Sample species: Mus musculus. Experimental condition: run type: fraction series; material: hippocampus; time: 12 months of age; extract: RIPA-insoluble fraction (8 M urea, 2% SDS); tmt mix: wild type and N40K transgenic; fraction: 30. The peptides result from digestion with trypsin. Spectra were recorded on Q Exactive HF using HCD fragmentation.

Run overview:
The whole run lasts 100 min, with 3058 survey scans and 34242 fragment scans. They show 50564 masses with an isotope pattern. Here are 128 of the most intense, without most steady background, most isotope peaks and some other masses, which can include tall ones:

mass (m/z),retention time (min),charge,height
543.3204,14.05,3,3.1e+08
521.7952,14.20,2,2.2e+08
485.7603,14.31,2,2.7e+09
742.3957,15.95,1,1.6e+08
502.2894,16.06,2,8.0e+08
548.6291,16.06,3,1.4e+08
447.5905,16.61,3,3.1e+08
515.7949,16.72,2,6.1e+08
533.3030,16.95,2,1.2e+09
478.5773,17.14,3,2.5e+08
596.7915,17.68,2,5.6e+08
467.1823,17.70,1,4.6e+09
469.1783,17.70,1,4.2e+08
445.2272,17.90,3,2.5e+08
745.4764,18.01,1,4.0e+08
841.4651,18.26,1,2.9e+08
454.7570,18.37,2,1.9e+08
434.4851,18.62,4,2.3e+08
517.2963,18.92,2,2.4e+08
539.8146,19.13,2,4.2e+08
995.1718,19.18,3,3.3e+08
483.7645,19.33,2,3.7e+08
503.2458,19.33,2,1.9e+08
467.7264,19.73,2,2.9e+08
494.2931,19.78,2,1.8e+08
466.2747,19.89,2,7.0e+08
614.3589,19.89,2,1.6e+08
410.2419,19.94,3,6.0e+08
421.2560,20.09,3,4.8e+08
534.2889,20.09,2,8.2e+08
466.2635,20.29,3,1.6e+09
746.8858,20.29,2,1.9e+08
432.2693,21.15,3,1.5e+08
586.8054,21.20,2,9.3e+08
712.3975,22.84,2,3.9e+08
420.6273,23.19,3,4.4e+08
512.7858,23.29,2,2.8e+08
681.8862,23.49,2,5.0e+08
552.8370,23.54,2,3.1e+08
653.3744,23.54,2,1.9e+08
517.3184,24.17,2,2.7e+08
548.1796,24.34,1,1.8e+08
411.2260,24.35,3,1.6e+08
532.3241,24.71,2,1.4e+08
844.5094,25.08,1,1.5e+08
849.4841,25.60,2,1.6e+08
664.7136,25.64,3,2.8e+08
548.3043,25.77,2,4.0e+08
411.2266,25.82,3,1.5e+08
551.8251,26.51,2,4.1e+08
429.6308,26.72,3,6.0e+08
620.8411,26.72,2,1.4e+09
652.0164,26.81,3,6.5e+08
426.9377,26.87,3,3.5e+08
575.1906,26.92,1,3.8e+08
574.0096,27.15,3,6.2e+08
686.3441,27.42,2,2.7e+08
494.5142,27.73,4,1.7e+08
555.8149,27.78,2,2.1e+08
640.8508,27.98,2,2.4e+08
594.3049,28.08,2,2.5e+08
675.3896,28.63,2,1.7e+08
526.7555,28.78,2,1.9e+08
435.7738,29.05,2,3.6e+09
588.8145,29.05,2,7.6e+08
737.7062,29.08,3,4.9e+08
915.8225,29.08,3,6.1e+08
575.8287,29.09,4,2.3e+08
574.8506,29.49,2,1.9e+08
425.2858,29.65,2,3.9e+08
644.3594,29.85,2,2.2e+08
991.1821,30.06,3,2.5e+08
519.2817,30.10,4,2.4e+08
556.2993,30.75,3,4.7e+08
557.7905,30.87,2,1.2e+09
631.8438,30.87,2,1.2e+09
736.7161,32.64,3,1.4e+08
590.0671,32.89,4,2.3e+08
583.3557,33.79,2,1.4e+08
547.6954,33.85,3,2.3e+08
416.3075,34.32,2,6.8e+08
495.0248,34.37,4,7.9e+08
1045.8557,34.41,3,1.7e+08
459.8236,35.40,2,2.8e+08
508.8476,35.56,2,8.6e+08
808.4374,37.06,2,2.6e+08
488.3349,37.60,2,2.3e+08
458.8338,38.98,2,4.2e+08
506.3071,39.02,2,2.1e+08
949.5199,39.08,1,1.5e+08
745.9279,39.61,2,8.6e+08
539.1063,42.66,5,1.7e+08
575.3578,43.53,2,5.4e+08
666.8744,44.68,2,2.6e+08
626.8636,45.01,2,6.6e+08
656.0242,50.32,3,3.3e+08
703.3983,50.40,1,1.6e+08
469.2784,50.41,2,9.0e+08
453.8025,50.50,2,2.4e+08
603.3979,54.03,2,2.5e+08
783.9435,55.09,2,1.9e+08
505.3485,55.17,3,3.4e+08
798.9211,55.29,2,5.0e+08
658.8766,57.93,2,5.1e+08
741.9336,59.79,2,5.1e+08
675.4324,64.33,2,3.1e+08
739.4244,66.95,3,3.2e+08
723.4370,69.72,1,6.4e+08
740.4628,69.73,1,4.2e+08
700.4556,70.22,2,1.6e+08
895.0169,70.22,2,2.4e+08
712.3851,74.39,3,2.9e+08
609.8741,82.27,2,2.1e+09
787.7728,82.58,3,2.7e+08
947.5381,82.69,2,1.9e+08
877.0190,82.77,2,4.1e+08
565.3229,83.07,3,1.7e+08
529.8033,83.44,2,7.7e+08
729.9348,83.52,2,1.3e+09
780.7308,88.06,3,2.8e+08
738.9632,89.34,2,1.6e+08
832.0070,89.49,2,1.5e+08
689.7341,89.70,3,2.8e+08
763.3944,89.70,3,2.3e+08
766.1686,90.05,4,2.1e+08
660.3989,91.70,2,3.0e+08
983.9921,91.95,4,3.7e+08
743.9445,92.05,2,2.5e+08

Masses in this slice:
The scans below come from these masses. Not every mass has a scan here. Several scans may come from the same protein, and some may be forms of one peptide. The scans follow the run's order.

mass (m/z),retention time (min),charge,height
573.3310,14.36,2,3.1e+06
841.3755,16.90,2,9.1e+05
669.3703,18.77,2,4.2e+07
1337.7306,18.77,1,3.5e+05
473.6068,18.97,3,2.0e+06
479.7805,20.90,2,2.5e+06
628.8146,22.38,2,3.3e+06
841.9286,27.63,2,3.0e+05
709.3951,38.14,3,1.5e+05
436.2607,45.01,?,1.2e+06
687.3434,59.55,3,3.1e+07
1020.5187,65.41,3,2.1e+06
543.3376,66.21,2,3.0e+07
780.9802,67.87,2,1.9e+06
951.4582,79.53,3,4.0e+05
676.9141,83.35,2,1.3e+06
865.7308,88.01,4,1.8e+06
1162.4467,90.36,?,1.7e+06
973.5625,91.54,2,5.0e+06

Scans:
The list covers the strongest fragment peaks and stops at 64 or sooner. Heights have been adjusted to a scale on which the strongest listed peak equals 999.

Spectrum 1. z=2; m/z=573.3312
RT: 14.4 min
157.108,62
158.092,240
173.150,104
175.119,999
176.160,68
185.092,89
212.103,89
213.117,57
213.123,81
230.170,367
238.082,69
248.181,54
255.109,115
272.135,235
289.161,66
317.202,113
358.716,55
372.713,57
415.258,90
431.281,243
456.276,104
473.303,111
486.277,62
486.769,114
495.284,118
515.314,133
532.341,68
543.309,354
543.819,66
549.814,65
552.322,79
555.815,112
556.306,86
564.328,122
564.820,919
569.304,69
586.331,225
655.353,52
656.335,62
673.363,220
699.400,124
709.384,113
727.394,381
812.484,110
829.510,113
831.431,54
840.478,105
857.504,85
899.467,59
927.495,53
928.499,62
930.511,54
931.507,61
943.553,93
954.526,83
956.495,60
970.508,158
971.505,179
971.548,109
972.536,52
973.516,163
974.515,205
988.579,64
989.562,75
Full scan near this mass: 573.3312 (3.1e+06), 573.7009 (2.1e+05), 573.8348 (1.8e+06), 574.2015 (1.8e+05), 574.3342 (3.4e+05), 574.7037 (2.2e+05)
Candidate peptides:
1) (+229.16)-SRSPSLNR, 0.99
Source protein: SH3 and multiple ankyrin repeat domains protein 2 (Shank2, Q80Z38)
Assigned peaks:
157.108,62 = y1-H2O+
158.092,240 = y1-NH3+
173.150,104 = none
175.119,999 = y1+
176.160,68 = none
185.092,89 = internal SP
212.103,89 = none
213.117,57 = none
213.123,81 = none
230.170,367 = whole tag
238.082,69 = none
248.181,54 = none
255.109,115 = none
272.135,235 = y2-NH3+
289.161,66 = y2+
317.202,113 = b1+
358.716,55 = none
372.713,57 = b5++
415.258,90 = none
431.281,243 = none
456.276,104 = b2-NH3+
473.303,111 = b2+
486.277,62 = b7++
486.769,114 = none
495.284,118 = none
515.314,133 = none
532.341,68 = a3+
543.309,354 = b3-NH3+
543.819,66 = none
549.814,65 = none
552.322,79 = none
555.815,112 = none
556.306,86 = none
564.328,122 = precursor-H2O++
564.820,919 = precursor-NH3++
569.304,69 = y5-NH3+
586.331,225 = y5+
655.353,52 = y6-H2O+
656.335,62 = y6-NH3+
673.363,220 = y6+
699.400,124 = none
709.384,113 = none
727.394,381 = b5-NH3+
812.484,110 = none
829.510,113 = a6+
831.431,54 = none
840.478,105 = b6-NH3+
857.504,85 = b6+
899.467,59 = none
927.495,53 = none
928.499,62 = none
930.511,54 = none
931.507,61 = none
943.553,93 = a7+
954.526,83 = b7-NH3+
956.495,60 = none
970.508,158 = none
971.505,179 = none
971.548,109 = b7+
972.536,52 = none
973.516,163 = none
974.515,205 = none
988.579,64 = none
989.562,75 = none

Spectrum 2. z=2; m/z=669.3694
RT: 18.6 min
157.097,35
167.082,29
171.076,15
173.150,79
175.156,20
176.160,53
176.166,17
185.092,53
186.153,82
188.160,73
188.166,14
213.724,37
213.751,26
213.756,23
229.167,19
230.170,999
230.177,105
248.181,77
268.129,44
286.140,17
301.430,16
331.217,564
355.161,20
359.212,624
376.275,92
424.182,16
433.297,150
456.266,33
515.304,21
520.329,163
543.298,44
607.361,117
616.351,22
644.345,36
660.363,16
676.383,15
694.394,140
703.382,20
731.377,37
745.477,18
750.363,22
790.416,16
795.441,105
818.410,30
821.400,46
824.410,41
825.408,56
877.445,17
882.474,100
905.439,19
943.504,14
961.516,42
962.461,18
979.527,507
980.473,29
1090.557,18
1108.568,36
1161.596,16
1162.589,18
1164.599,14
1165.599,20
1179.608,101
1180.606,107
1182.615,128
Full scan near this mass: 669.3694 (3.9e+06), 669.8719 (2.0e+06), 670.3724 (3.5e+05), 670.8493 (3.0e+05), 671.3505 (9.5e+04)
Candidate peptides:
1) (+229.16)-EPSTSSSGK(+229.16), 0.99
Source protein: SH3 and multiple ankyrin repeat domains protein 2 (Shank2, Q80Z38)
Assigned peaks:
157.097,35 = internal PS-CO
167.082,29 = internal PS-H2O
171.076,15 = none
173.150,79 = none
175.156,20 = none
176.160,53 = none
176.166,17 = none
185.092,53 = internal PS
186.153,82 = none
188.160,73 = none
188.166,14 = none
213.724,37 = none
213.751,26 = none
213.756,23 = none
229.167,19 = none
230.170,999 = whole tag
230.177,105 = none
248.181,77 = none
268.129,44 = internal PST-H2O
286.140,17 = internal PST
301.430,16 = none
331.217,564 = a1+
355.161,20 = none
359.212,624 = b1+
376.275,92 = y1+
424.182,16 = none
433.297,150 = y2+
456.266,33 = b2+
515.304,21 = a3+
520.329,163 = y3+
543.298,44 = b3+
607.361,117 = y4+
616.351,22 = a4+
644.345,36 = b4+
660.363,16 = precursor-H2O++
676.383,15 = y5-H2O+
694.394,140 = y5+
703.382,20 = a5+
731.377,37 = b5+
745.477,18 = none
750.363,22 = none
790.416,16 = a6+
795.441,105 = y6+
818.410,30 = b6+
821.400,46 = none
824.410,41 = none
825.408,56 = none
877.445,17 = a7+
882.474,100 = y7+
905.439,19 = b7+
943.504,14 = none
961.516,42 = y8-H2O+
962.461,18 = b8+
979.527,507 = y8+
980.473,29 = none
1090.557,18 = none
1108.568,36 = none
1161.596,16 = none
1162.589,18 = none
1164.599,14 = none
1165.599,20 = none
1179.608,101 = none
1180.606,107 = none
1182.615,128 = none

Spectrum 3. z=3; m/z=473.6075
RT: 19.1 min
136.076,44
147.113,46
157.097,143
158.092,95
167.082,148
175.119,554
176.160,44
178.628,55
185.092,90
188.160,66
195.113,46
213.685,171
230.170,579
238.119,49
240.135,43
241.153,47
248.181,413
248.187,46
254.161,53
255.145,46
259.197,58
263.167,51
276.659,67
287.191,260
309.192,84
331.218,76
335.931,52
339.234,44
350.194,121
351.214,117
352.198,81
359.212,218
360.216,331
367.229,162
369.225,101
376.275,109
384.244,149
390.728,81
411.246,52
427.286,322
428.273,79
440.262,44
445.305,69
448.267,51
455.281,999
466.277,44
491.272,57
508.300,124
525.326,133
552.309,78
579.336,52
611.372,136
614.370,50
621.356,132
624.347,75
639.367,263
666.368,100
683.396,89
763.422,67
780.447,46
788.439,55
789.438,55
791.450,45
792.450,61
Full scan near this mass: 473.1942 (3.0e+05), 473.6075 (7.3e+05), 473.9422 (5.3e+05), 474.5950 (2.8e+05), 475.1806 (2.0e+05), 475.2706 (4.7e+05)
Candidate peptides:
1) (+229.16)-GPAPSPSAPPRR, 0.99
Source protein: Dapper homolog 3 (Dact3, Q0PHV7)
Assigned peaks:
136.076,44 = none
147.113,46 = none
157.097,143 = internal PS-CO
158.092,95 = y1-NH3+
167.082,148 = internal PS-H2O
175.119,554 = y1+
176.160,44 = none
178.628,55 = none
185.092,90 = internal PS
188.160,66 = none
195.113,46 = internal PP
213.685,171 = none
230.170,579 = whole tag
238.119,49 = none
240.135,43 = none
241.153,47 = none
248.181,413 = none
248.187,46 = none
254.161,53 = internal PR
255.145,46 = none
259.197,58 = a1+
263.167,51 = y4++
276.659,67 = none
287.191,260 = b1+
309.192,84 = none
331.218,76 = y2+
335.931,52 = none
339.234,44 = none
350.194,121 = none
351.214,117 = internal PPR
352.198,81 = none
359.212,218 = none
360.216,331 = none
367.229,162 = none
369.225,101 = none
376.275,109 = none
384.244,149 = b2+
390.728,81 = y7++
411.246,52 = y3-NH3+
427.286,322 = a3+
428.273,79 = y3+
440.262,44 = none
445.305,69 = none
448.267,51 = none
455.281,999 = b3+
466.277,44 = none
491.272,57 = none
508.300,124 = y4-NH3+
525.326,133 = y4+
552.309,78 = none
579.336,52 = y5-NH3+
611.372,136 = a5+
614.370,50 = none
621.356,132 = b5-H2O+
624.347,75 = none
639.367,263 = b5+
666.368,100 = y6-NH3+
683.396,89 = y6+
763.422,67 = y7-NH3+
780.447,46 = y7+
788.439,55 = none
789.438,55 = none
791.450,45 = none
792.450,61 = none

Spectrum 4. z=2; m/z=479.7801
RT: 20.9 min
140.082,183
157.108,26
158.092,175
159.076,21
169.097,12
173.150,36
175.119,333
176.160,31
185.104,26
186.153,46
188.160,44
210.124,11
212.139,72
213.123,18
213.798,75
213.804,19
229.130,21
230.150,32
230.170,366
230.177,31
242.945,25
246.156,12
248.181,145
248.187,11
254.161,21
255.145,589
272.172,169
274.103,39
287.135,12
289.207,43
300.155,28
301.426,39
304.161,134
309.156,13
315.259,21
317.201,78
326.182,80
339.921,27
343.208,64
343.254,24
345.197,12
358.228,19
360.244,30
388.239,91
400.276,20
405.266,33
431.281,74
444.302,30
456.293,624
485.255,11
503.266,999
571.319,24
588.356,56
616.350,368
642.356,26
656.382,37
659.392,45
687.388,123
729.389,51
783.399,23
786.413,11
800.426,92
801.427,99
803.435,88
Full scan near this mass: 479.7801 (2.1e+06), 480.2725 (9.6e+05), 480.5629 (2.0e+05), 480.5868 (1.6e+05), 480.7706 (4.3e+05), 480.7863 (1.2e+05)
Candidate peptides:
1) (+229.16)-SAN(+0.98)LAPR, 0.99
Source protein: SH3 and multiple ankyrin repeat domains protein 2 (Shank2, Q80Z38)
Assigned peaks:
140.082,183 = none
157.108,26 = y1-H2O+
158.092,175 = y1-NH3+
159.076,21 = none
169.097,12 = internal AP
173.150,36 = none
175.119,333 = y1+
176.160,31 = none
185.104,26 = none
186.153,46 = none
188.160,44 = none
210.124,11 = none
212.139,72 = none
213.123,18 = none
213.798,75 = none
213.804,19 = none
229.130,21 = none
230.150,32 = none
230.170,366 = whole tag
230.177,31 = none
242.945,25 = none
246.156,12 = none
248.181,145 = none
248.187,11 = none
254.161,21 = y2-H2O+
255.145,589 = y2-NH3+
272.172,169 = y2+
274.103,39 = none
287.135,12 = none
289.207,43 = a1+
300.155,28 = internal AN(+0.98)L
301.426,39 = none
304.161,134 = none
309.156,13 = none
315.259,21 = none
317.201,78 = b1+
326.182,80 = y3-NH3+
339.921,27 = none
343.208,64 = y3+
343.254,24 = none
345.197,12 = none
358.228,19 = none
360.244,30 = a2+
388.239,91 = b2+
400.276,20 = none
405.266,33 = none
431.281,74 = none
444.302,30 = none
456.293,624 = y4+
485.255,11 = b3-H2O+
503.266,999 = b3+
571.319,24 = y5+
588.356,56 = a4+
616.350,368 = b4+
642.356,26 = y6+
656.382,37 = none
659.392,45 = a5+
687.388,123 = b5+
729.389,51 = none
783.399,23 = none
786.413,11 = none
800.426,92 = none
801.427,99 = none
803.435,88 = none

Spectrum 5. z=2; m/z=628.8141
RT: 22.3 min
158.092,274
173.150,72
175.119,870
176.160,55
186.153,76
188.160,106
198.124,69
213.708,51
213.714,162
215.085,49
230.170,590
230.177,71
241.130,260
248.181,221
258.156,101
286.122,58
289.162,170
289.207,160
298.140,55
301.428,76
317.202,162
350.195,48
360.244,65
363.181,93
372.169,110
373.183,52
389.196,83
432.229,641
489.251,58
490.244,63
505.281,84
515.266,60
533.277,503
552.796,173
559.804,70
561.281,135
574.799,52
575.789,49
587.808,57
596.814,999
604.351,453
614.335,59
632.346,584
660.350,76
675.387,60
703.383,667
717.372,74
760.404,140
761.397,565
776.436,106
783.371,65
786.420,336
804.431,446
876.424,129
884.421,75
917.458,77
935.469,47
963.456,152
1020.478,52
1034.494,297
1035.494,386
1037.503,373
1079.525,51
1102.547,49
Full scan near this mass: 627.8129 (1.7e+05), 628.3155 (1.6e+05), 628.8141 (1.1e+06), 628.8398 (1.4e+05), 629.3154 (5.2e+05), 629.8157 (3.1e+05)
Candidate peptides:
1) (+229.16)-SDTVATMM(+15.99)R, 0.98
Source protein: SH3 and multiple ankyrin repeat domains protein 2 (Shank2, Q80Z38)
Assigned peaks:
158.092,274 = y1-NH3+
173.150,72 = none
175.119,870 = y1+
176.160,55 = none
186.153,76 = none
188.160,106 = none
198.124,69 = none
213.708,51 = none
213.714,162 = none
215.085,49 = none
230.170,590 = whole tag
230.177,71 = none
241.130,260 = none
248.181,221 = none
258.156,101 = y2-CH4SO+
286.122,58 = none
289.162,170 = none
289.207,160 = a1+
298.140,55 = none
301.428,76 = none
317.202,162 = b1+
350.195,48 = none
360.244,65 = none
363.181,93 = none
372.169,110 = none
373.183,52 = none
389.196,83 = y3-CH4SO+
432.229,641 = b2+
489.251,58 = none
490.244,63 = y4-CH4SO+
505.281,84 = a3+
515.266,60 = b3-H2O+
533.277,503 = b3+
552.796,173 = none
559.804,70 = none
561.281,135 = y5-CH4SO+
574.799,52 = none
575.789,49 = none
587.808,57 = none
596.814,999 = precursor-CH4SO++
604.351,453 = a4+
614.335,59 = b4-H2O+
632.346,584 = b4+
660.350,76 = y6-CH4SO+
675.387,60 = a5+
703.383,667 = b5+
717.372,74 = none
760.404,140 = none
761.397,565 = y7-CH4SO+
776.436,106 = a6+
783.371,65 = none
786.420,336 = b6-H2O+
804.431,446 = b6+
876.424,129 = y8-CH4SO+
884.421,75 = none
917.458,77 = b7-H2O+
935.469,47 = b7+
963.456,152 = none
1020.478,52 = none
1034.494,297 = none
1035.494,386 = none
1037.503,373 = none
1079.525,51 = none
1102.547,49 = none

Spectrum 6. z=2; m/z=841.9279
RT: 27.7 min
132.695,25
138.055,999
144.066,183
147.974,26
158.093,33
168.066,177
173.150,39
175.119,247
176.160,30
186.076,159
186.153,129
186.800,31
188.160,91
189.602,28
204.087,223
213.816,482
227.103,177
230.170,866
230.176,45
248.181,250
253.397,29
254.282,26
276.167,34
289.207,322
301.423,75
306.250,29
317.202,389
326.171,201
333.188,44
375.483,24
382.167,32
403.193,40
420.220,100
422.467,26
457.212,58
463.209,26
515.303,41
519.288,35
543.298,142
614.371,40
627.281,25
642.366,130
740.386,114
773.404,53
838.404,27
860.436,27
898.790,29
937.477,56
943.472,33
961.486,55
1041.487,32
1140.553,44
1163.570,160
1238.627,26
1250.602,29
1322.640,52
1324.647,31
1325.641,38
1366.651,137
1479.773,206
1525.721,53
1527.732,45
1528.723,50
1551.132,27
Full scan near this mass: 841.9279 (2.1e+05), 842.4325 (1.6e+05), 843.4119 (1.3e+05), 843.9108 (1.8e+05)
Candidate peptides:
1) (+229.16)-SPEVMSTVSGTR plus O-linked sugar of composition HexNAc1 (+203.079 Da), site not determined, 0.90
Source protein: SH3 and multiple ankyrin repeat domains protein 2 (Shank2, Q80Z38)
Assigned peaks:
132.695,25 = none
138.055,999 = HexNAc fragment oxonium
144.066,183 = HexNAc fragment oxonium
147.974,26 = none
158.093,33 = y1-NH3+
168.066,177 = HexNAc-2H2O oxonium
173.150,39 = none
175.119,247 = y1+
176.160,30 = none
186.076,159 = HexNAc-H2O oxonium
186.153,129 = none
186.800,31 = none
188.160,91 = none
189.602,28 = none
204.087,223 = HexNAc oxonium
213.816,482 = none
227.103,177 = internal PE
230.170,866 = whole tag
230.176,45 = none
248.181,250 = none
253.397,29 = none
254.282,26 = none
276.167,34 = y2+
289.207,322 = a1+
301.423,75 = none
306.250,29 = none
317.202,389 = b1+
326.171,201 = internal PEV
333.188,44 = y3+
375.483,24 = none
382.167,32 = none
403.193,40 = y4-NH3+
420.220,100 = y4+
422.467,26 = none
457.212,58 = internal PEVM
463.209,26 = none
515.303,41 = a3+
519.288,35 = y5+
543.298,142 = b3+
614.371,40 = a4+
627.281,25 = none
642.366,130 = b4+
740.386,114 = Y0++
773.404,53 = b5+
838.404,27 = y8+
860.436,27 = b6+
898.790,29 = none
937.477,56 = y9+
943.472,33 = b7-H2O+
961.486,55 = b7+
1041.487,32 = none
1140.553,44 = none
1163.570,160 = y11+
1238.627,26 = none
1250.602,29 = none
1322.640,52 = none
1324.647,31 = none
1325.641,38 = none
1366.651,137 = none
1479.773,206 = Y0+
1525.721,53 = none
1527.732,45 = none
1528.723,50 = none
1551.132,27 = none

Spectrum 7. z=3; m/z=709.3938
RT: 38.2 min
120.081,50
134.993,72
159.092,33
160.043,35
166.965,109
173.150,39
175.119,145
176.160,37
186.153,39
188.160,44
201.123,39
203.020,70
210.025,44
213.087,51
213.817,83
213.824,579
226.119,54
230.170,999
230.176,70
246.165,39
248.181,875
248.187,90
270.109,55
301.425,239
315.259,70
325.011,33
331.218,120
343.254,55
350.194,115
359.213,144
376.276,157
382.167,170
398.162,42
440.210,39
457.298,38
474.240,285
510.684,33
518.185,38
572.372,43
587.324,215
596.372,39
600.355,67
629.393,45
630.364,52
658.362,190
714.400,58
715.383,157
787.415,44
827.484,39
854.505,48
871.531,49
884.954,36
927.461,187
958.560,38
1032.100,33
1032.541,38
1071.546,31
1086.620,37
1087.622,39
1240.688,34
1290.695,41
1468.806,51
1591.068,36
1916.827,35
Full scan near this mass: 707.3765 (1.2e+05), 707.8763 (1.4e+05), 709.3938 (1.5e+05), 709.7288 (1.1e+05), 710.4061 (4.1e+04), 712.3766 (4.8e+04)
Candidate peptides:
1) (+229.16)-EDLAGPDIGASPQGGRK(+229.16), 0.99
Source protein: Ras-specific guanine nucleotide-releasing factor RalGPS2 (Ralgps2, Q9ERD6)
Assigned peaks:
120.081,50 = none
134.993,72 = none
159.092,33 = none
160.043,35 = none
166.965,109 = none
173.150,39 = none
175.119,145 = none
176.160,37 = none
186.153,39 = none
188.160,44 = none
201.123,39 = none
203.020,70 = none
210.025,44 = none
213.087,51 = none
213.817,83 = none
213.824,579 = none
226.119,54 = internal AGP
230.170,999 = whole tag
230.176,70 = none
246.165,39 = none
248.181,875 = none
248.187,90 = none
270.109,55 = internal GPD
301.425,239 = none
315.259,70 = none
325.011,33 = none
331.218,120 = a1+
343.254,55 = none
350.194,115 = none
359.213,144 = b1+
376.276,157 = y1+
382.167,170 = none
398.162,42 = none
440.210,39 = none
457.298,38 = none
474.240,285 = b2+
510.684,33 = none
518.185,38 = none
572.372,43 = y3-NH3+
587.324,215 = b3+
596.372,39 = none
600.355,67 = y10++
629.393,45 = y4-NH3+
630.364,52 = a4+
658.362,190 = b4+
714.400,58 = none
715.383,157 = b5+
787.415,44 = none
827.484,39 = none
854.505,48 = y6-NH3+
871.531,49 = y6+
884.954,36 = none
927.461,187 = b7+
958.560,38 = y7+
1032.100,33 = none
1032.541,38 = none
1071.546,31 = none
1086.620,37 = y9+
1087.622,39 = y9+ 13C
1240.688,34 = none
1290.695,41 = none
1468.806,51 = y13+
1591.068,36 = none
1916.827,35 = none

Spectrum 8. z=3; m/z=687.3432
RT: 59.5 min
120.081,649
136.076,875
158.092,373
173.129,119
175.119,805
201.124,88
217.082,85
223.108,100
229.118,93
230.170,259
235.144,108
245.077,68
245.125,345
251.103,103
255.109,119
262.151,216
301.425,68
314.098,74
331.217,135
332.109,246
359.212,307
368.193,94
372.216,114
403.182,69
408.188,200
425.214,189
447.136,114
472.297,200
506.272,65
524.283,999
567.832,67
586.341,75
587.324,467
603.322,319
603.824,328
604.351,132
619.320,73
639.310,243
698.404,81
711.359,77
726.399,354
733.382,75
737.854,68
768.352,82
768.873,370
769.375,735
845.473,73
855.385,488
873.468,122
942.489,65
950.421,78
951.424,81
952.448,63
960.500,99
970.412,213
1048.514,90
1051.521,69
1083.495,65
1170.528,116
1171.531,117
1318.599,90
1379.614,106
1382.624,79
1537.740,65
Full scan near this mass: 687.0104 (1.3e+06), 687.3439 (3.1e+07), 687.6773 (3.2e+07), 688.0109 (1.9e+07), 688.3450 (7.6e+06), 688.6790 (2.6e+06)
Candidate peptides:
1) (+229.16)-ELDRFSLDSEDVYSR, 0.99
Source protein: SH3 and multiple ankyrin repeat domains protein 2 (Shank2, Q80Z38)
Assigned peaks:
120.081,649 = immonium F
136.076,875 = immonium Y
158.092,373 = y1-NH3+
173.129,119 = internal SL-CO
175.119,805 = y1+
201.124,88 = internal SL
217.082,85 = internal SE
223.108,100 = internal YS-CO
229.118,93 = internal LD
230.170,259 = whole tag
235.144,108 = none
245.077,68 = internal ED
245.125,345 = y2-NH3+
251.103,103 = internal YS
255.109,119 = none
262.151,216 = y2+
301.425,68 = none
314.098,74 = internal DSE-H2O
331.217,135 = a1+
332.109,246 = internal DSE
359.212,307 = b1+
368.193,94 = none
372.216,114 = b4++
403.182,69 = internal SLDS
408.188,200 = y3-NH3+
425.214,189 = y3+
447.136,114 = internal DSED
472.297,200 = b2+
506.272,65 = y4-H2O+
524.283,999 = y4+
567.832,67 = none
586.341,75 = none
587.324,467 = b3+
603.322,319 = b8++
603.824,328 = b8++ 13C
604.351,132 = none
619.320,73 = none
639.310,243 = y5+
698.404,81 = none
711.359,77 = b10++
726.399,354 = b4-NH3+
733.382,75 = none
737.854,68 = none
768.352,82 = y6+
768.873,370 = b11++
769.375,735 = none
845.473,73 = none
855.385,488 = y7+
873.468,122 = b5-NH3+
942.489,65 = none
950.421,78 = none
951.424,81 = none
952.448,63 = none
960.500,99 = b6-NH3+
970.412,213 = y8+
1048.514,90 = none
1051.521,69 = none
1083.495,65 = y9+
1170.528,116 = y10+
1171.531,117 = y10+ 13C
1318.599,90 = none
1379.614,106 = none
1382.624,79 = none
1537.740,65 = none

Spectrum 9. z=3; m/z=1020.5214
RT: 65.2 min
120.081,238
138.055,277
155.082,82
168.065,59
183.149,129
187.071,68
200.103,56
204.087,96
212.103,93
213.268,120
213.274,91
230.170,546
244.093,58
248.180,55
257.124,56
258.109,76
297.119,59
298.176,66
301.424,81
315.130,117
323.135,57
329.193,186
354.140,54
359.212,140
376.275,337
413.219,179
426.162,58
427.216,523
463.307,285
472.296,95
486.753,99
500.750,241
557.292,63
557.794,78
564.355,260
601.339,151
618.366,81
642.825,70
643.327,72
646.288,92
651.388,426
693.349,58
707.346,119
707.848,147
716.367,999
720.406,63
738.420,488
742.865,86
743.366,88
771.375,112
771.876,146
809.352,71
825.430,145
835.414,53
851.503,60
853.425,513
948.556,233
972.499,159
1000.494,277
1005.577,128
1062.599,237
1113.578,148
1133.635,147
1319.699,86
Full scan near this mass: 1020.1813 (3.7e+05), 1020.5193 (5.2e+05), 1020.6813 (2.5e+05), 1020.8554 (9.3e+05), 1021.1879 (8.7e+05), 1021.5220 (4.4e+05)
Candidate peptides:
1) (+229.16)-ELEN(+0.98)HFLGGGEAGAQGEAGGPLSSTSK(+229.16), 0.99
Source protein: SH3 and multiple ankyrin repeat domains protein 2 (Shank2, Q80Z38)
Assigned peaks:
120.081,238 = immonium F
138.055,277 = none
155.082,82 = internal GP
168.065,59 = none
183.149,129 = none
187.071,68 = internal GE
200.103,56 = internal AQ
204.087,96 = none
212.103,93 = internal GGP
213.268,120 = none
213.274,91 = none
230.170,546 = whole tag
244.093,58 = internal GGE
248.180,55 = none
257.124,56 = internal GAQ
258.109,76 = internal GEA
297.119,59 = internal QGE-H2O
298.176,66 = internal PLS
301.424,81 = none
315.130,117 = internal QGE
323.135,57 = none
329.193,186 = none
354.140,54 = none
359.212,140 = b1+
376.275,337 = y1+
413.219,179 = none
426.162,58 = none
427.216,523 = b5++
463.307,285 = y2+
472.296,95 = b2+
486.753,99 = none
500.750,241 = b6++
557.292,63 = b7++
557.794,78 = b7++ 13C
564.355,260 = y3+
601.339,151 = b3+
618.366,81 = none
642.825,70 = b10++
643.327,72 = b10++ 13C
646.288,92 = none
651.388,426 = y4+
693.349,58 = none
707.346,119 = b11++
707.848,147 = b11++ 13C
716.367,999 = b4+
720.406,63 = y5-H2O+
738.420,488 = y5+
742.865,86 = b12++
743.366,88 = b12++ 13C
771.375,112 = b13++
771.876,146 = b13++ 13C
809.352,71 = none
825.430,145 = a5+
835.414,53 = b5-H2O+
851.503,60 = y6+
853.425,513 = b5+
948.556,233 = y7+
972.499,159 = a6+
1000.494,277 = b6+
1005.577,128 = y8+
1062.599,237 = y9+
1113.578,148 = b7+
1133.635,147 = y10+
1319.699,86 = y12+

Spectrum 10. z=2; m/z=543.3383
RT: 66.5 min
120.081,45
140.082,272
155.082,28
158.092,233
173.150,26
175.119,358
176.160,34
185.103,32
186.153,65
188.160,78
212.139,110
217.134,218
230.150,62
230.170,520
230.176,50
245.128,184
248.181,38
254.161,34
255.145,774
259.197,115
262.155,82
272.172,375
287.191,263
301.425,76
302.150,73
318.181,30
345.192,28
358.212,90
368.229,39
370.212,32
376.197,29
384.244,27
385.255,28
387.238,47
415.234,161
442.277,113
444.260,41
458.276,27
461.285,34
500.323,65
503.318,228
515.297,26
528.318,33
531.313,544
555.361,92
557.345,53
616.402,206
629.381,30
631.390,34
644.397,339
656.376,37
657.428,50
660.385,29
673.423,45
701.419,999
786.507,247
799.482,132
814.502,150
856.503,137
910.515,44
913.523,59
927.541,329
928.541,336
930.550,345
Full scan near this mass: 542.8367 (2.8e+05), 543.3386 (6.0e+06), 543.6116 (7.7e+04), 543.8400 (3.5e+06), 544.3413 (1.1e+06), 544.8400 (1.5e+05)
Candidate peptides:
1) (+229.16)-GPFLGLPR, 0.99
Source protein: SH3 and multiple ankyrin repeat domains protein 2 (Shank2, Q80Z38)
Assigned peaks:
120.081,45 = immonium F
140.082,272 = none
155.082,28 = none
158.092,233 = y1-NH3+
173.150,26 = none
175.119,358 = y1+
176.160,34 = none
185.103,32 = none
186.153,65 = none
188.160,78 = none
212.139,110 = none
217.134,218 = internal PF-CO
230.150,62 = none
230.170,520 = whole tag
230.176,50 = none
245.128,184 = internal PF
248.181,38 = none
254.161,34 = y2-H2O+
255.145,774 = y2-NH3+
259.197,115 = a1+
262.155,82 = none
272.172,375 = y2+
287.191,263 = b1+
301.425,76 = none
302.150,73 = none
318.181,30 = internal FLG
345.192,28 = none
358.212,90 = internal PFL
368.229,39 = y3-NH3+
370.212,32 = none
376.197,29 = none
384.244,27 = b2+
385.255,28 = y3+
387.238,47 = none
415.234,161 = internal PFLG
442.277,113 = y4+
444.260,41 = none
458.276,27 = none
461.285,34 = none
500.323,65 = none
503.318,228 = a3+
515.297,26 = none
528.318,33 = internal PFLGL
531.313,544 = b3+
555.361,92 = y5+
557.345,53 = none
616.402,206 = a4+
629.381,30 = none
631.390,34 = none
644.397,339 = b4+
656.376,37 = none
657.428,50 = none
660.385,29 = none
673.423,45 = a5+
701.419,999 = b5+
786.507,247 = a6+
799.482,132 = y7+
814.502,150 = b6+
856.503,137 = none
910.515,44 = none
913.523,59 = none
927.541,329 = none
928.541,336 = none
930.550,345 = none

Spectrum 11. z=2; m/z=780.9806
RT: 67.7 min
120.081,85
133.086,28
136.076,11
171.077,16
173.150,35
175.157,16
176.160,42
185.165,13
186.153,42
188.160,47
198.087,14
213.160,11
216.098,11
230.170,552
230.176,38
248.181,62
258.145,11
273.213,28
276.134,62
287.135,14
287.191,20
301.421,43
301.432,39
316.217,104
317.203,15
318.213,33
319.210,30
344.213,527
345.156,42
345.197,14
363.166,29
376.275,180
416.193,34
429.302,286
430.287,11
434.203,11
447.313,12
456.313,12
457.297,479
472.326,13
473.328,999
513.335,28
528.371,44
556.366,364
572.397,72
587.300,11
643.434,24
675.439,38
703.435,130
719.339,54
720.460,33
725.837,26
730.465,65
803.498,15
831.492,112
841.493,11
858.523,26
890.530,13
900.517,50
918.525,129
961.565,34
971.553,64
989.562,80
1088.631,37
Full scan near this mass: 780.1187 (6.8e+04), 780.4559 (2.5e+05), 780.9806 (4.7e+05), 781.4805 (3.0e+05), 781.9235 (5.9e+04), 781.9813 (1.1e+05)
Candidate peptides:
1) (+229.16)-NIVFQSAVPK(+229.16), 0.99
Source protein: ADP-ribosylation factor-binding protein GGA1 (Gga1, Q8R0H9)
Assigned peaks:
120.081,85 = immonium F
133.086,28 = none
136.076,11 = none
171.077,16 = none
173.150,35 = none
175.157,16 = none
176.160,42 = none
185.165,13 = internal IV-CO
186.153,42 = none
188.160,47 = none
198.087,14 = internal QS-H2O
213.160,11 = internal IV
216.098,11 = internal QS
230.170,552 = whole tag
230.176,38 = none
248.181,62 = none
258.145,11 = internal SAV
273.213,28 = none
276.134,62 = internal FQ
287.135,14 = internal QSA
287.191,20 = none
301.421,43 = none
301.432,39 = none
316.217,104 = a1+
317.203,15 = none
318.213,33 = none
319.210,30 = none
344.213,527 = b1+
345.156,42 = internal FQS-H2O
345.197,14 = none
363.166,29 = internal FQS
376.275,180 = y1+
416.193,34 = none
429.302,286 = a2+
430.287,11 = none
434.203,11 = internal FQSA
447.313,12 = none
456.313,12 = none
457.297,479 = b2+
472.326,13 = none
473.328,999 = y2+
513.335,28 = none
528.371,44 = a3+
556.366,364 = b3+
572.397,72 = y3+
587.300,11 = none
643.434,24 = y4+
675.439,38 = a4+
703.435,130 = b4+
719.339,54 = none
720.460,33 = none
725.837,26 = none
730.465,65 = y5+
803.498,15 = a5+
831.492,112 = b5+
841.493,11 = y6-NH3+
858.523,26 = y6+
890.530,13 = a6+
900.517,50 = b6-H2O+
918.525,129 = b6+
961.565,34 = a7+
971.553,64 = b7-H2O+
989.562,80 = b7+
1088.631,37 = b8+

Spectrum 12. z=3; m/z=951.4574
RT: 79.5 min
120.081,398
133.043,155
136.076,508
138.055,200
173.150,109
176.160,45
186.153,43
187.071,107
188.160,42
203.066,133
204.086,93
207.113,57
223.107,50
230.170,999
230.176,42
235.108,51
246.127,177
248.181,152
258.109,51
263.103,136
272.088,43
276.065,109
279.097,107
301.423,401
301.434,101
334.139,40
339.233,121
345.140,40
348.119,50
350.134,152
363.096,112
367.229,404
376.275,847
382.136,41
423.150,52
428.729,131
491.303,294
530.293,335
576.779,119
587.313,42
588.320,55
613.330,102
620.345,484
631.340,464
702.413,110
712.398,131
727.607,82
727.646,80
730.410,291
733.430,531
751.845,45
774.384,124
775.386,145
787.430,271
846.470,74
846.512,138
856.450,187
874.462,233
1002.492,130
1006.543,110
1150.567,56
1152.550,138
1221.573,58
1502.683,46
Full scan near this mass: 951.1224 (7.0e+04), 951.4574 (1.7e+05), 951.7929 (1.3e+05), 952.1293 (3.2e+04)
Candidate peptides:
1) (+229.16)-HYTVGSYDSFDAASDC(+57.02)IIEDK(+229.16) selected as M+1, 0.99
Source protein: SH3 and multiple ankyrin repeat domains protein 2 (Shank2, Q80Z38)
Assigned peaks:
120.081,398 = immonium F
133.043,155 = immonium C(cam)
136.076,508 = immonium Y
138.055,200 = none
173.150,109 = none
176.160,45 = none
186.153,43 = none
187.071,107 = internal DA
188.160,42 = none
203.066,133 = internal DS
204.086,93 = none
207.113,57 = internal SF-CO
223.107,50 = none
230.170,999 = whole tag
230.176,42 = none
235.108,51 = internal SF
246.127,177 = none
248.181,152 = none
258.109,51 = internal DAA
263.103,136 = internal FD
272.088,43 = none
276.065,109 = internal DC(+57.02)
279.097,107 = internal YD
301.423,401 = none
301.434,101 = none
334.139,40 = internal FDA
339.233,121 = a1+
345.140,40 = internal DAAS
348.119,50 = none
350.134,152 = internal DSF
363.096,112 = internal SDC(+57.02)
367.229,404 = b1+
376.275,847 = y1+
382.136,41 = none
423.150,52 = internal GSYD
428.729,131 = b6-H2O++
491.303,294 = y2+
530.293,335 = b2+
576.779,119 = b8++
587.313,42 = none
588.320,55 = none
613.330,102 = b3-H2O+
620.345,484 = y3+
631.340,464 = b3+
702.413,110 = a4+
712.398,131 = b4-H2O+
727.607,82 = none
727.646,80 = none
730.410,291 = b4+
733.430,531 = y4+
751.845,45 = none
774.384,124 = none
775.386,145 = none
787.430,271 = b5+
846.470,74 = a6+
846.512,138 = y5+
856.450,187 = b6-H2O+
874.462,233 = b6+
1002.492,130 = none
1006.543,110 = y6+
1150.567,56 = none
1152.550,138 = b8+
1221.573,58 = b9-H2O+
1502.683,46 = none

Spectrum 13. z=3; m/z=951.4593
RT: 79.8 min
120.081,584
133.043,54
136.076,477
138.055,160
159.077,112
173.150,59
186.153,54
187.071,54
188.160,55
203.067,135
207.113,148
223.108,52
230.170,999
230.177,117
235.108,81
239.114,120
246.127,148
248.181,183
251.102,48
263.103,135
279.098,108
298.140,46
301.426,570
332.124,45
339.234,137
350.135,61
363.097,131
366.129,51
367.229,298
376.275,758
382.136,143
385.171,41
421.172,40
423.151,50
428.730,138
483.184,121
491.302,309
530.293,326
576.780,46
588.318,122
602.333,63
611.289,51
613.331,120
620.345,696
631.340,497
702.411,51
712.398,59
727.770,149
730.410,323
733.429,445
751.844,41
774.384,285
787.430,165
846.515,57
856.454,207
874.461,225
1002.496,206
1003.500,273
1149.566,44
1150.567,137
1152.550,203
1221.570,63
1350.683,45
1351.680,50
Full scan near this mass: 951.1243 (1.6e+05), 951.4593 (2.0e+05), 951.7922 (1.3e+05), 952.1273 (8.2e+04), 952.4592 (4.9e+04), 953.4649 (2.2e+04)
Candidate peptides:
1) (+229.16)-HYTVGSYDSFDAASDC(+57.02)IIEDK(+229.16) selected as M+1, 0.99
Source protein: SH3 and multiple ankyrin repeat domains protein 2 (Shank2, Q80Z38)
Assigned peaks:
120.081,584 = immonium F
133.043,54 = immonium C(cam)
136.076,477 = immonium Y
138.055,160 = none
159.077,112 = internal AS
173.150,59 = none
186.153,54 = none
187.071,54 = internal DA
188.160,55 = none
203.067,135 = internal DS
207.113,148 = internal SF-CO
223.108,52 = internal SY-CO
230.170,999 = whole tag
230.177,117 = none
235.108,81 = internal SF
239.114,120 = none
246.127,148 = none
248.181,183 = none
251.102,48 = internal SY
263.103,135 = internal FD
279.098,108 = internal YD
298.140,46 = none
301.426,570 = none
332.124,45 = internal DSF-H2O
339.234,137 = a1+
350.135,61 = internal DSF
363.097,131 = internal SDC(+57.02)
366.129,51 = internal SYD
367.229,298 = b1+
376.275,758 = y1+
382.136,143 = none
385.171,41 = none
421.172,40 = internal SFDA
423.151,50 = internal GSYD
428.730,138 = b6-H2O++
483.184,121 = none
491.302,309 = y2+
530.293,326 = b2+
576.780,46 = b8++
588.318,122 = none
602.333,63 = y3-H2O+
611.289,51 = b9-H2O++
613.331,120 = b3-H2O+
620.345,696 = y3+
631.340,497 = b3+
702.411,51 = a4+
712.398,59 = b4-H2O+
727.770,149 = none
730.410,323 = b4+
733.429,445 = y4+
751.844,41 = none
774.384,285 = none
787.430,165 = b5+
846.515,57 = y5+
856.454,207 = b6-H2O+
874.461,225 = b6+
1002.496,206 = none
1003.500,273 = none
1149.566,44 = none
1150.567,137 = none
1152.550,203 = b8+
1221.570,63 = b9-H2O+
1350.683,45 = y10+
1351.680,50 = y10+ 13C

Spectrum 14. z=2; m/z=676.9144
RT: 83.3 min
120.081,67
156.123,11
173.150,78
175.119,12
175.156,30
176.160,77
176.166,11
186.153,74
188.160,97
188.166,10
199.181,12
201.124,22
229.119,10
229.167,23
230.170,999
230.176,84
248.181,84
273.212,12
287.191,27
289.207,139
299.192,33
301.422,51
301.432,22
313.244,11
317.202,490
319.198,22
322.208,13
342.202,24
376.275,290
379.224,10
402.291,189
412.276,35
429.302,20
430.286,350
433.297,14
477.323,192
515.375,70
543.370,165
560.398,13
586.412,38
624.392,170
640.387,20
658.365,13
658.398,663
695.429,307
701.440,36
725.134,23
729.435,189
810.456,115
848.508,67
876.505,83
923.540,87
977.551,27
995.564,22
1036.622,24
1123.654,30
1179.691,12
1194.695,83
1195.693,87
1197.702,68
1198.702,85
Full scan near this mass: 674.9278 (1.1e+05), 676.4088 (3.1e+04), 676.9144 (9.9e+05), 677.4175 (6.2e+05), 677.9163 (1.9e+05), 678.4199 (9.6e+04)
Candidate peptides:
1) (+229.16)-SLLN(+0.98)AFTK(+229.16), 0.99
Source protein: SH3 and multiple ankyrin repeat domains protein 2 (Shank2, Q80Z38)
Assigned peaks:
120.081,67 = immonium F
156.123,11 = none
173.150,78 = none
175.119,12 = none
175.156,30 = none
176.160,77 = none
176.166,11 = none
186.153,74 = none
188.160,97 = none
188.166,10 = none
199.181,12 = none
201.124,22 = internal LN(+0.98)-CO
229.119,10 = internal LN(+0.98)
229.167,23 = none
230.170,999 = whole tag
230.176,84 = none
248.181,84 = none
273.212,12 = none
287.191,27 = none
289.207,139 = a1+
299.192,33 = none
301.422,51 = none
301.432,22 = none
313.244,11 = none
317.202,490 = b1+
319.198,22 = none
322.208,13 = none
342.202,24 = internal LLN(+0.98)
376.275,290 = y1+
379.224,10 = none
402.291,189 = a2+
412.276,35 = b2-H2O+
429.302,20 = none
430.286,350 = b2+
433.297,14 = none
477.323,192 = y2+
515.375,70 = a3+
543.370,165 = b3+
560.398,13 = none
586.412,38 = none
624.392,170 = y3+
640.387,20 = b4-H2O+
658.365,13 = none
658.398,663 = b4+
695.429,307 = y4+
701.440,36 = a5+
725.134,23 = none
729.435,189 = b5+
810.456,115 = y5+
848.508,67 = a6+
876.505,83 = b6+
923.540,87 = y6+
977.551,27 = b7+
995.564,22 = none
1036.622,24 = y7+
1123.654,30 = none
1179.691,12 = none
1194.695,83 = none
1195.693,87 = none
1197.702,68 = none
1198.702,85 = none

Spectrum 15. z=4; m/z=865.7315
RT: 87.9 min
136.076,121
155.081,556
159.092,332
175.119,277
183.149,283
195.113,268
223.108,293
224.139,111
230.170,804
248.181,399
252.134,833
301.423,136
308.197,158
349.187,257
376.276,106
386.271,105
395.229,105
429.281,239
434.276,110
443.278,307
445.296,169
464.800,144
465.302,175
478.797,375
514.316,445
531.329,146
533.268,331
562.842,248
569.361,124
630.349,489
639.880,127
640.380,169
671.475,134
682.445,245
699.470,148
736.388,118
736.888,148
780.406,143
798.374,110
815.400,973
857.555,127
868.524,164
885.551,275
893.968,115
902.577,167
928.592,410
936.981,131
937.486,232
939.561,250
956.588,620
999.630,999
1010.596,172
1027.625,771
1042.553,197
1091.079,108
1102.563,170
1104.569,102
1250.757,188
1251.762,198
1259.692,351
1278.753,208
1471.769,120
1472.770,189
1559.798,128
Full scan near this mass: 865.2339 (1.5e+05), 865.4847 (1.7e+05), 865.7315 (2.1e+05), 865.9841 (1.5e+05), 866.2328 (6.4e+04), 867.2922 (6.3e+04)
Candidate peptides:
1) (+229.16)-RLSLWAAPPGPPLSGGLSPDSK(+229.16)PGGAPSSSR selected as M+2, 0.90
Source protein: Arf-GAP with GTPase, ANK repeat and PH domain-containing protein 2 (Agap2, Q3UHD9)
Assigned peaks:
136.076,121 = none
155.081,556 = internal PG
159.092,332 = immonium W
175.119,277 = y1+
183.149,283 = none
195.113,268 = internal PP
223.108,293 = none
224.139,111 = none
230.170,804 = whole tag
248.181,399 = none
252.134,833 = internal PPG
301.423,136 = none
308.197,158 = internal PPL
349.187,257 = y3+
376.276,106 = none
386.271,105 = b1+
395.229,105 = internal PPLS
429.281,239 = none
434.276,110 = b5-H2O++
443.278,307 = b5++
445.296,169 = internal SK(+229.16)
464.800,144 = none
465.302,175 = none
478.797,375 = b6++
514.316,445 = b7++
531.329,146 = none
533.268,331 = y5+
562.842,248 = b8++
569.361,124 = b3-NH3+
630.349,489 = y11++
639.880,127 = b10++
640.380,169 = b10++ 13C
671.475,134 = a4+
682.445,245 = b4-NH3+
699.470,148 = b4+
736.388,118 = y13++
736.888,148 = y13++ 13C
780.406,143 = none
798.374,110 = y9-NH3+
815.400,973 = y9+
857.555,127 = a5+
868.524,164 = b5-NH3+
885.551,275 = b5+
893.968,115 = none
902.577,167 = none
928.592,410 = a6+
936.981,131 = y18++
937.486,232 = y18++ 13C
939.561,250 = b6-NH3+
956.588,620 = b6+
999.630,999 = a7+
1010.596,172 = b7-NH3+
1027.625,771 = b7+
1042.553,197 = none
1091.079,108 = none
1102.563,170 = none
1104.569,102 = none
1250.757,188 = a10+
1251.762,198 = a10+ 13C
1259.692,351 = y11+
1278.753,208 = b10+
1471.769,120 = y13+
1472.770,189 = y13+ 13C
1559.798,128 = none

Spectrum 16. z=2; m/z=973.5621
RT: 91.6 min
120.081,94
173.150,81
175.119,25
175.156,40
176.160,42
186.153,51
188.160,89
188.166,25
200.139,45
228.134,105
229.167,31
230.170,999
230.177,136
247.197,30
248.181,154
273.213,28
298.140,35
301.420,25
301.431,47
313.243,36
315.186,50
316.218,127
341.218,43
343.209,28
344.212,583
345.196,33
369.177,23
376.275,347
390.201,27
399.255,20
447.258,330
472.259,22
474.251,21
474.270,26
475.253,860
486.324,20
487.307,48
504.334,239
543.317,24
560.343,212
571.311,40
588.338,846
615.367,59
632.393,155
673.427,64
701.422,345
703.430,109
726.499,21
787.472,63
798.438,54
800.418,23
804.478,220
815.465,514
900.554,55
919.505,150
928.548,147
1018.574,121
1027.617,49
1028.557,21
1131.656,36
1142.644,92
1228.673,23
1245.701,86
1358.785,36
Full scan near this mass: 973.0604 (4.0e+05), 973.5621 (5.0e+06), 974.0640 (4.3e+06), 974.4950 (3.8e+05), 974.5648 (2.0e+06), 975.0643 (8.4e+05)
Candidate peptides:
1) (+229.16)-NMLINIVDTAQQK(+229.16), 0.99
Source protein: SH3 and multiple ankyrin repeat domains protein 2 (Shank2, Q80Z38)
Assigned peaks:
120.081,94 = none
173.150,81 = none
175.119,25 = none
175.156,40 = none
176.160,42 = none
186.153,51 = none
188.160,89 = none
188.166,25 = none
200.139,45 = internal IN-CO
228.134,105 = internal IN
229.167,31 = none
230.170,999 = whole tag
230.177,136 = none
247.197,30 = none
248.181,154 = none
273.213,28 = none
298.140,35 = none
301.420,25 = none
301.431,47 = none
313.243,36 = none
315.186,50 = none
316.218,127 = a1+
341.218,43 = internal LIN
343.209,28 = none
344.212,583 = b1+
345.196,33 = none
369.177,23 = none
376.275,347 = y1+
390.201,27 = none
399.255,20 = none
447.258,330 = a2+
472.259,22 = internal MLIN
474.251,21 = none
474.270,26 = none
475.253,860 = b2+
486.324,20 = y2-H2O+
487.307,48 = y2-NH3+
504.334,239 = y2+
543.317,24 = none
560.343,212 = a3+
571.311,40 = b3-NH3+
588.338,846 = b3+
615.367,59 = y3-NH3+
632.393,155 = y3+
673.427,64 = a4+
701.422,345 = b4+
703.430,109 = y4+
726.499,21 = none
787.472,63 = a5+
798.438,54 = b5-NH3+
800.418,23 = none
804.478,220 = y5+
815.465,514 = b5+
900.554,55 = a6+
919.505,150 = y6+
928.548,147 = b6+
1018.574,121 = y7+
1027.617,49 = b7+
1028.557,21 = none
1131.656,36 = y8+
1142.644,92 = b8+
1228.673,23 = y9-NH3+
1245.701,86 = y9+
1358.785,36 = y10+

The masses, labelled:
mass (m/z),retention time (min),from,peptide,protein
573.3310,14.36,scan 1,(+229.16)-SRSPSLNR,Shank2
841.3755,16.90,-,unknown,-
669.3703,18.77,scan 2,(+229.16)-EPSTSSSGK(+229.16),Shank2
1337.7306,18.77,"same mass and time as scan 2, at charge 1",(+229.16)-EPSTSSSGK(+229.16),Shank2
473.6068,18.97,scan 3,(+229.16)-GPAPSPSAPPRR,Dact3
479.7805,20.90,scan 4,(+229.16)-SAN(+0.98)LAPR,Shank2
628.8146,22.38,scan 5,(+229.16)-SDTVATMM(+15.99)R,Shank2
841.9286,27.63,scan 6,(+229.16)-SPEVMSTVSGTR with O-linked sugar of composition HexNAc1 (+203.079 Da); the site is not settled,Shank2
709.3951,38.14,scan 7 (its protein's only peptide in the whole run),(+229.16)-EDLAGPDIGASPQGGRK(+229.16),Ralgps2 (rests on one peptide)
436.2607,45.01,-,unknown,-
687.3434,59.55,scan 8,(+229.16)-ELDRFSLDSEDVYSR,Shank2
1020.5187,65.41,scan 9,(+229.16)-ELEN(+0.98)HFLGGGEAGAQGEAGGPLSSTSK(+229.16),Shank2
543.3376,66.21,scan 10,(+229.16)-GPFLGLPR,Shank2
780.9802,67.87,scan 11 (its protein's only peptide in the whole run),(+229.16)-NIVFQSAVPK(+229.16),Gga1 (rests on one peptide)
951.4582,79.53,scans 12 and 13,(+229.16)-HYTVGSYDSFDAASDC(+57.02)IIEDK(+229.16) selected as M+1,Shank2
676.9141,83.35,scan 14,(+229.16)-SLLN(+0.98)AFTK(+229.16),Shank2
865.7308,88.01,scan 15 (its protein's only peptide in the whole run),(+229.16)-RLSLWAAPPGPPLSGGLSPDSK(+229.16)PGGAPSSSR selected as M+2,Agap2 (rests on one peptide)
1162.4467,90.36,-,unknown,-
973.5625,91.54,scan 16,(+229.16)-NMLINIVDTAQQK(+229.16),Shank2

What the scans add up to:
- Scans 1, 2, 4, 5, 6, 8, 9, 10, 12, 13, 14 and 16: 11 peptides of SH3 and multiple ankyrin repeat domains protein 2 (Shank2, Q80Z38). These scans cover residues 3-10, 94-101, 226-246, 459-466, 564-572, 581-595, 664-672, 777-803, 922-934 and 1279-1297 of its 1476 residues.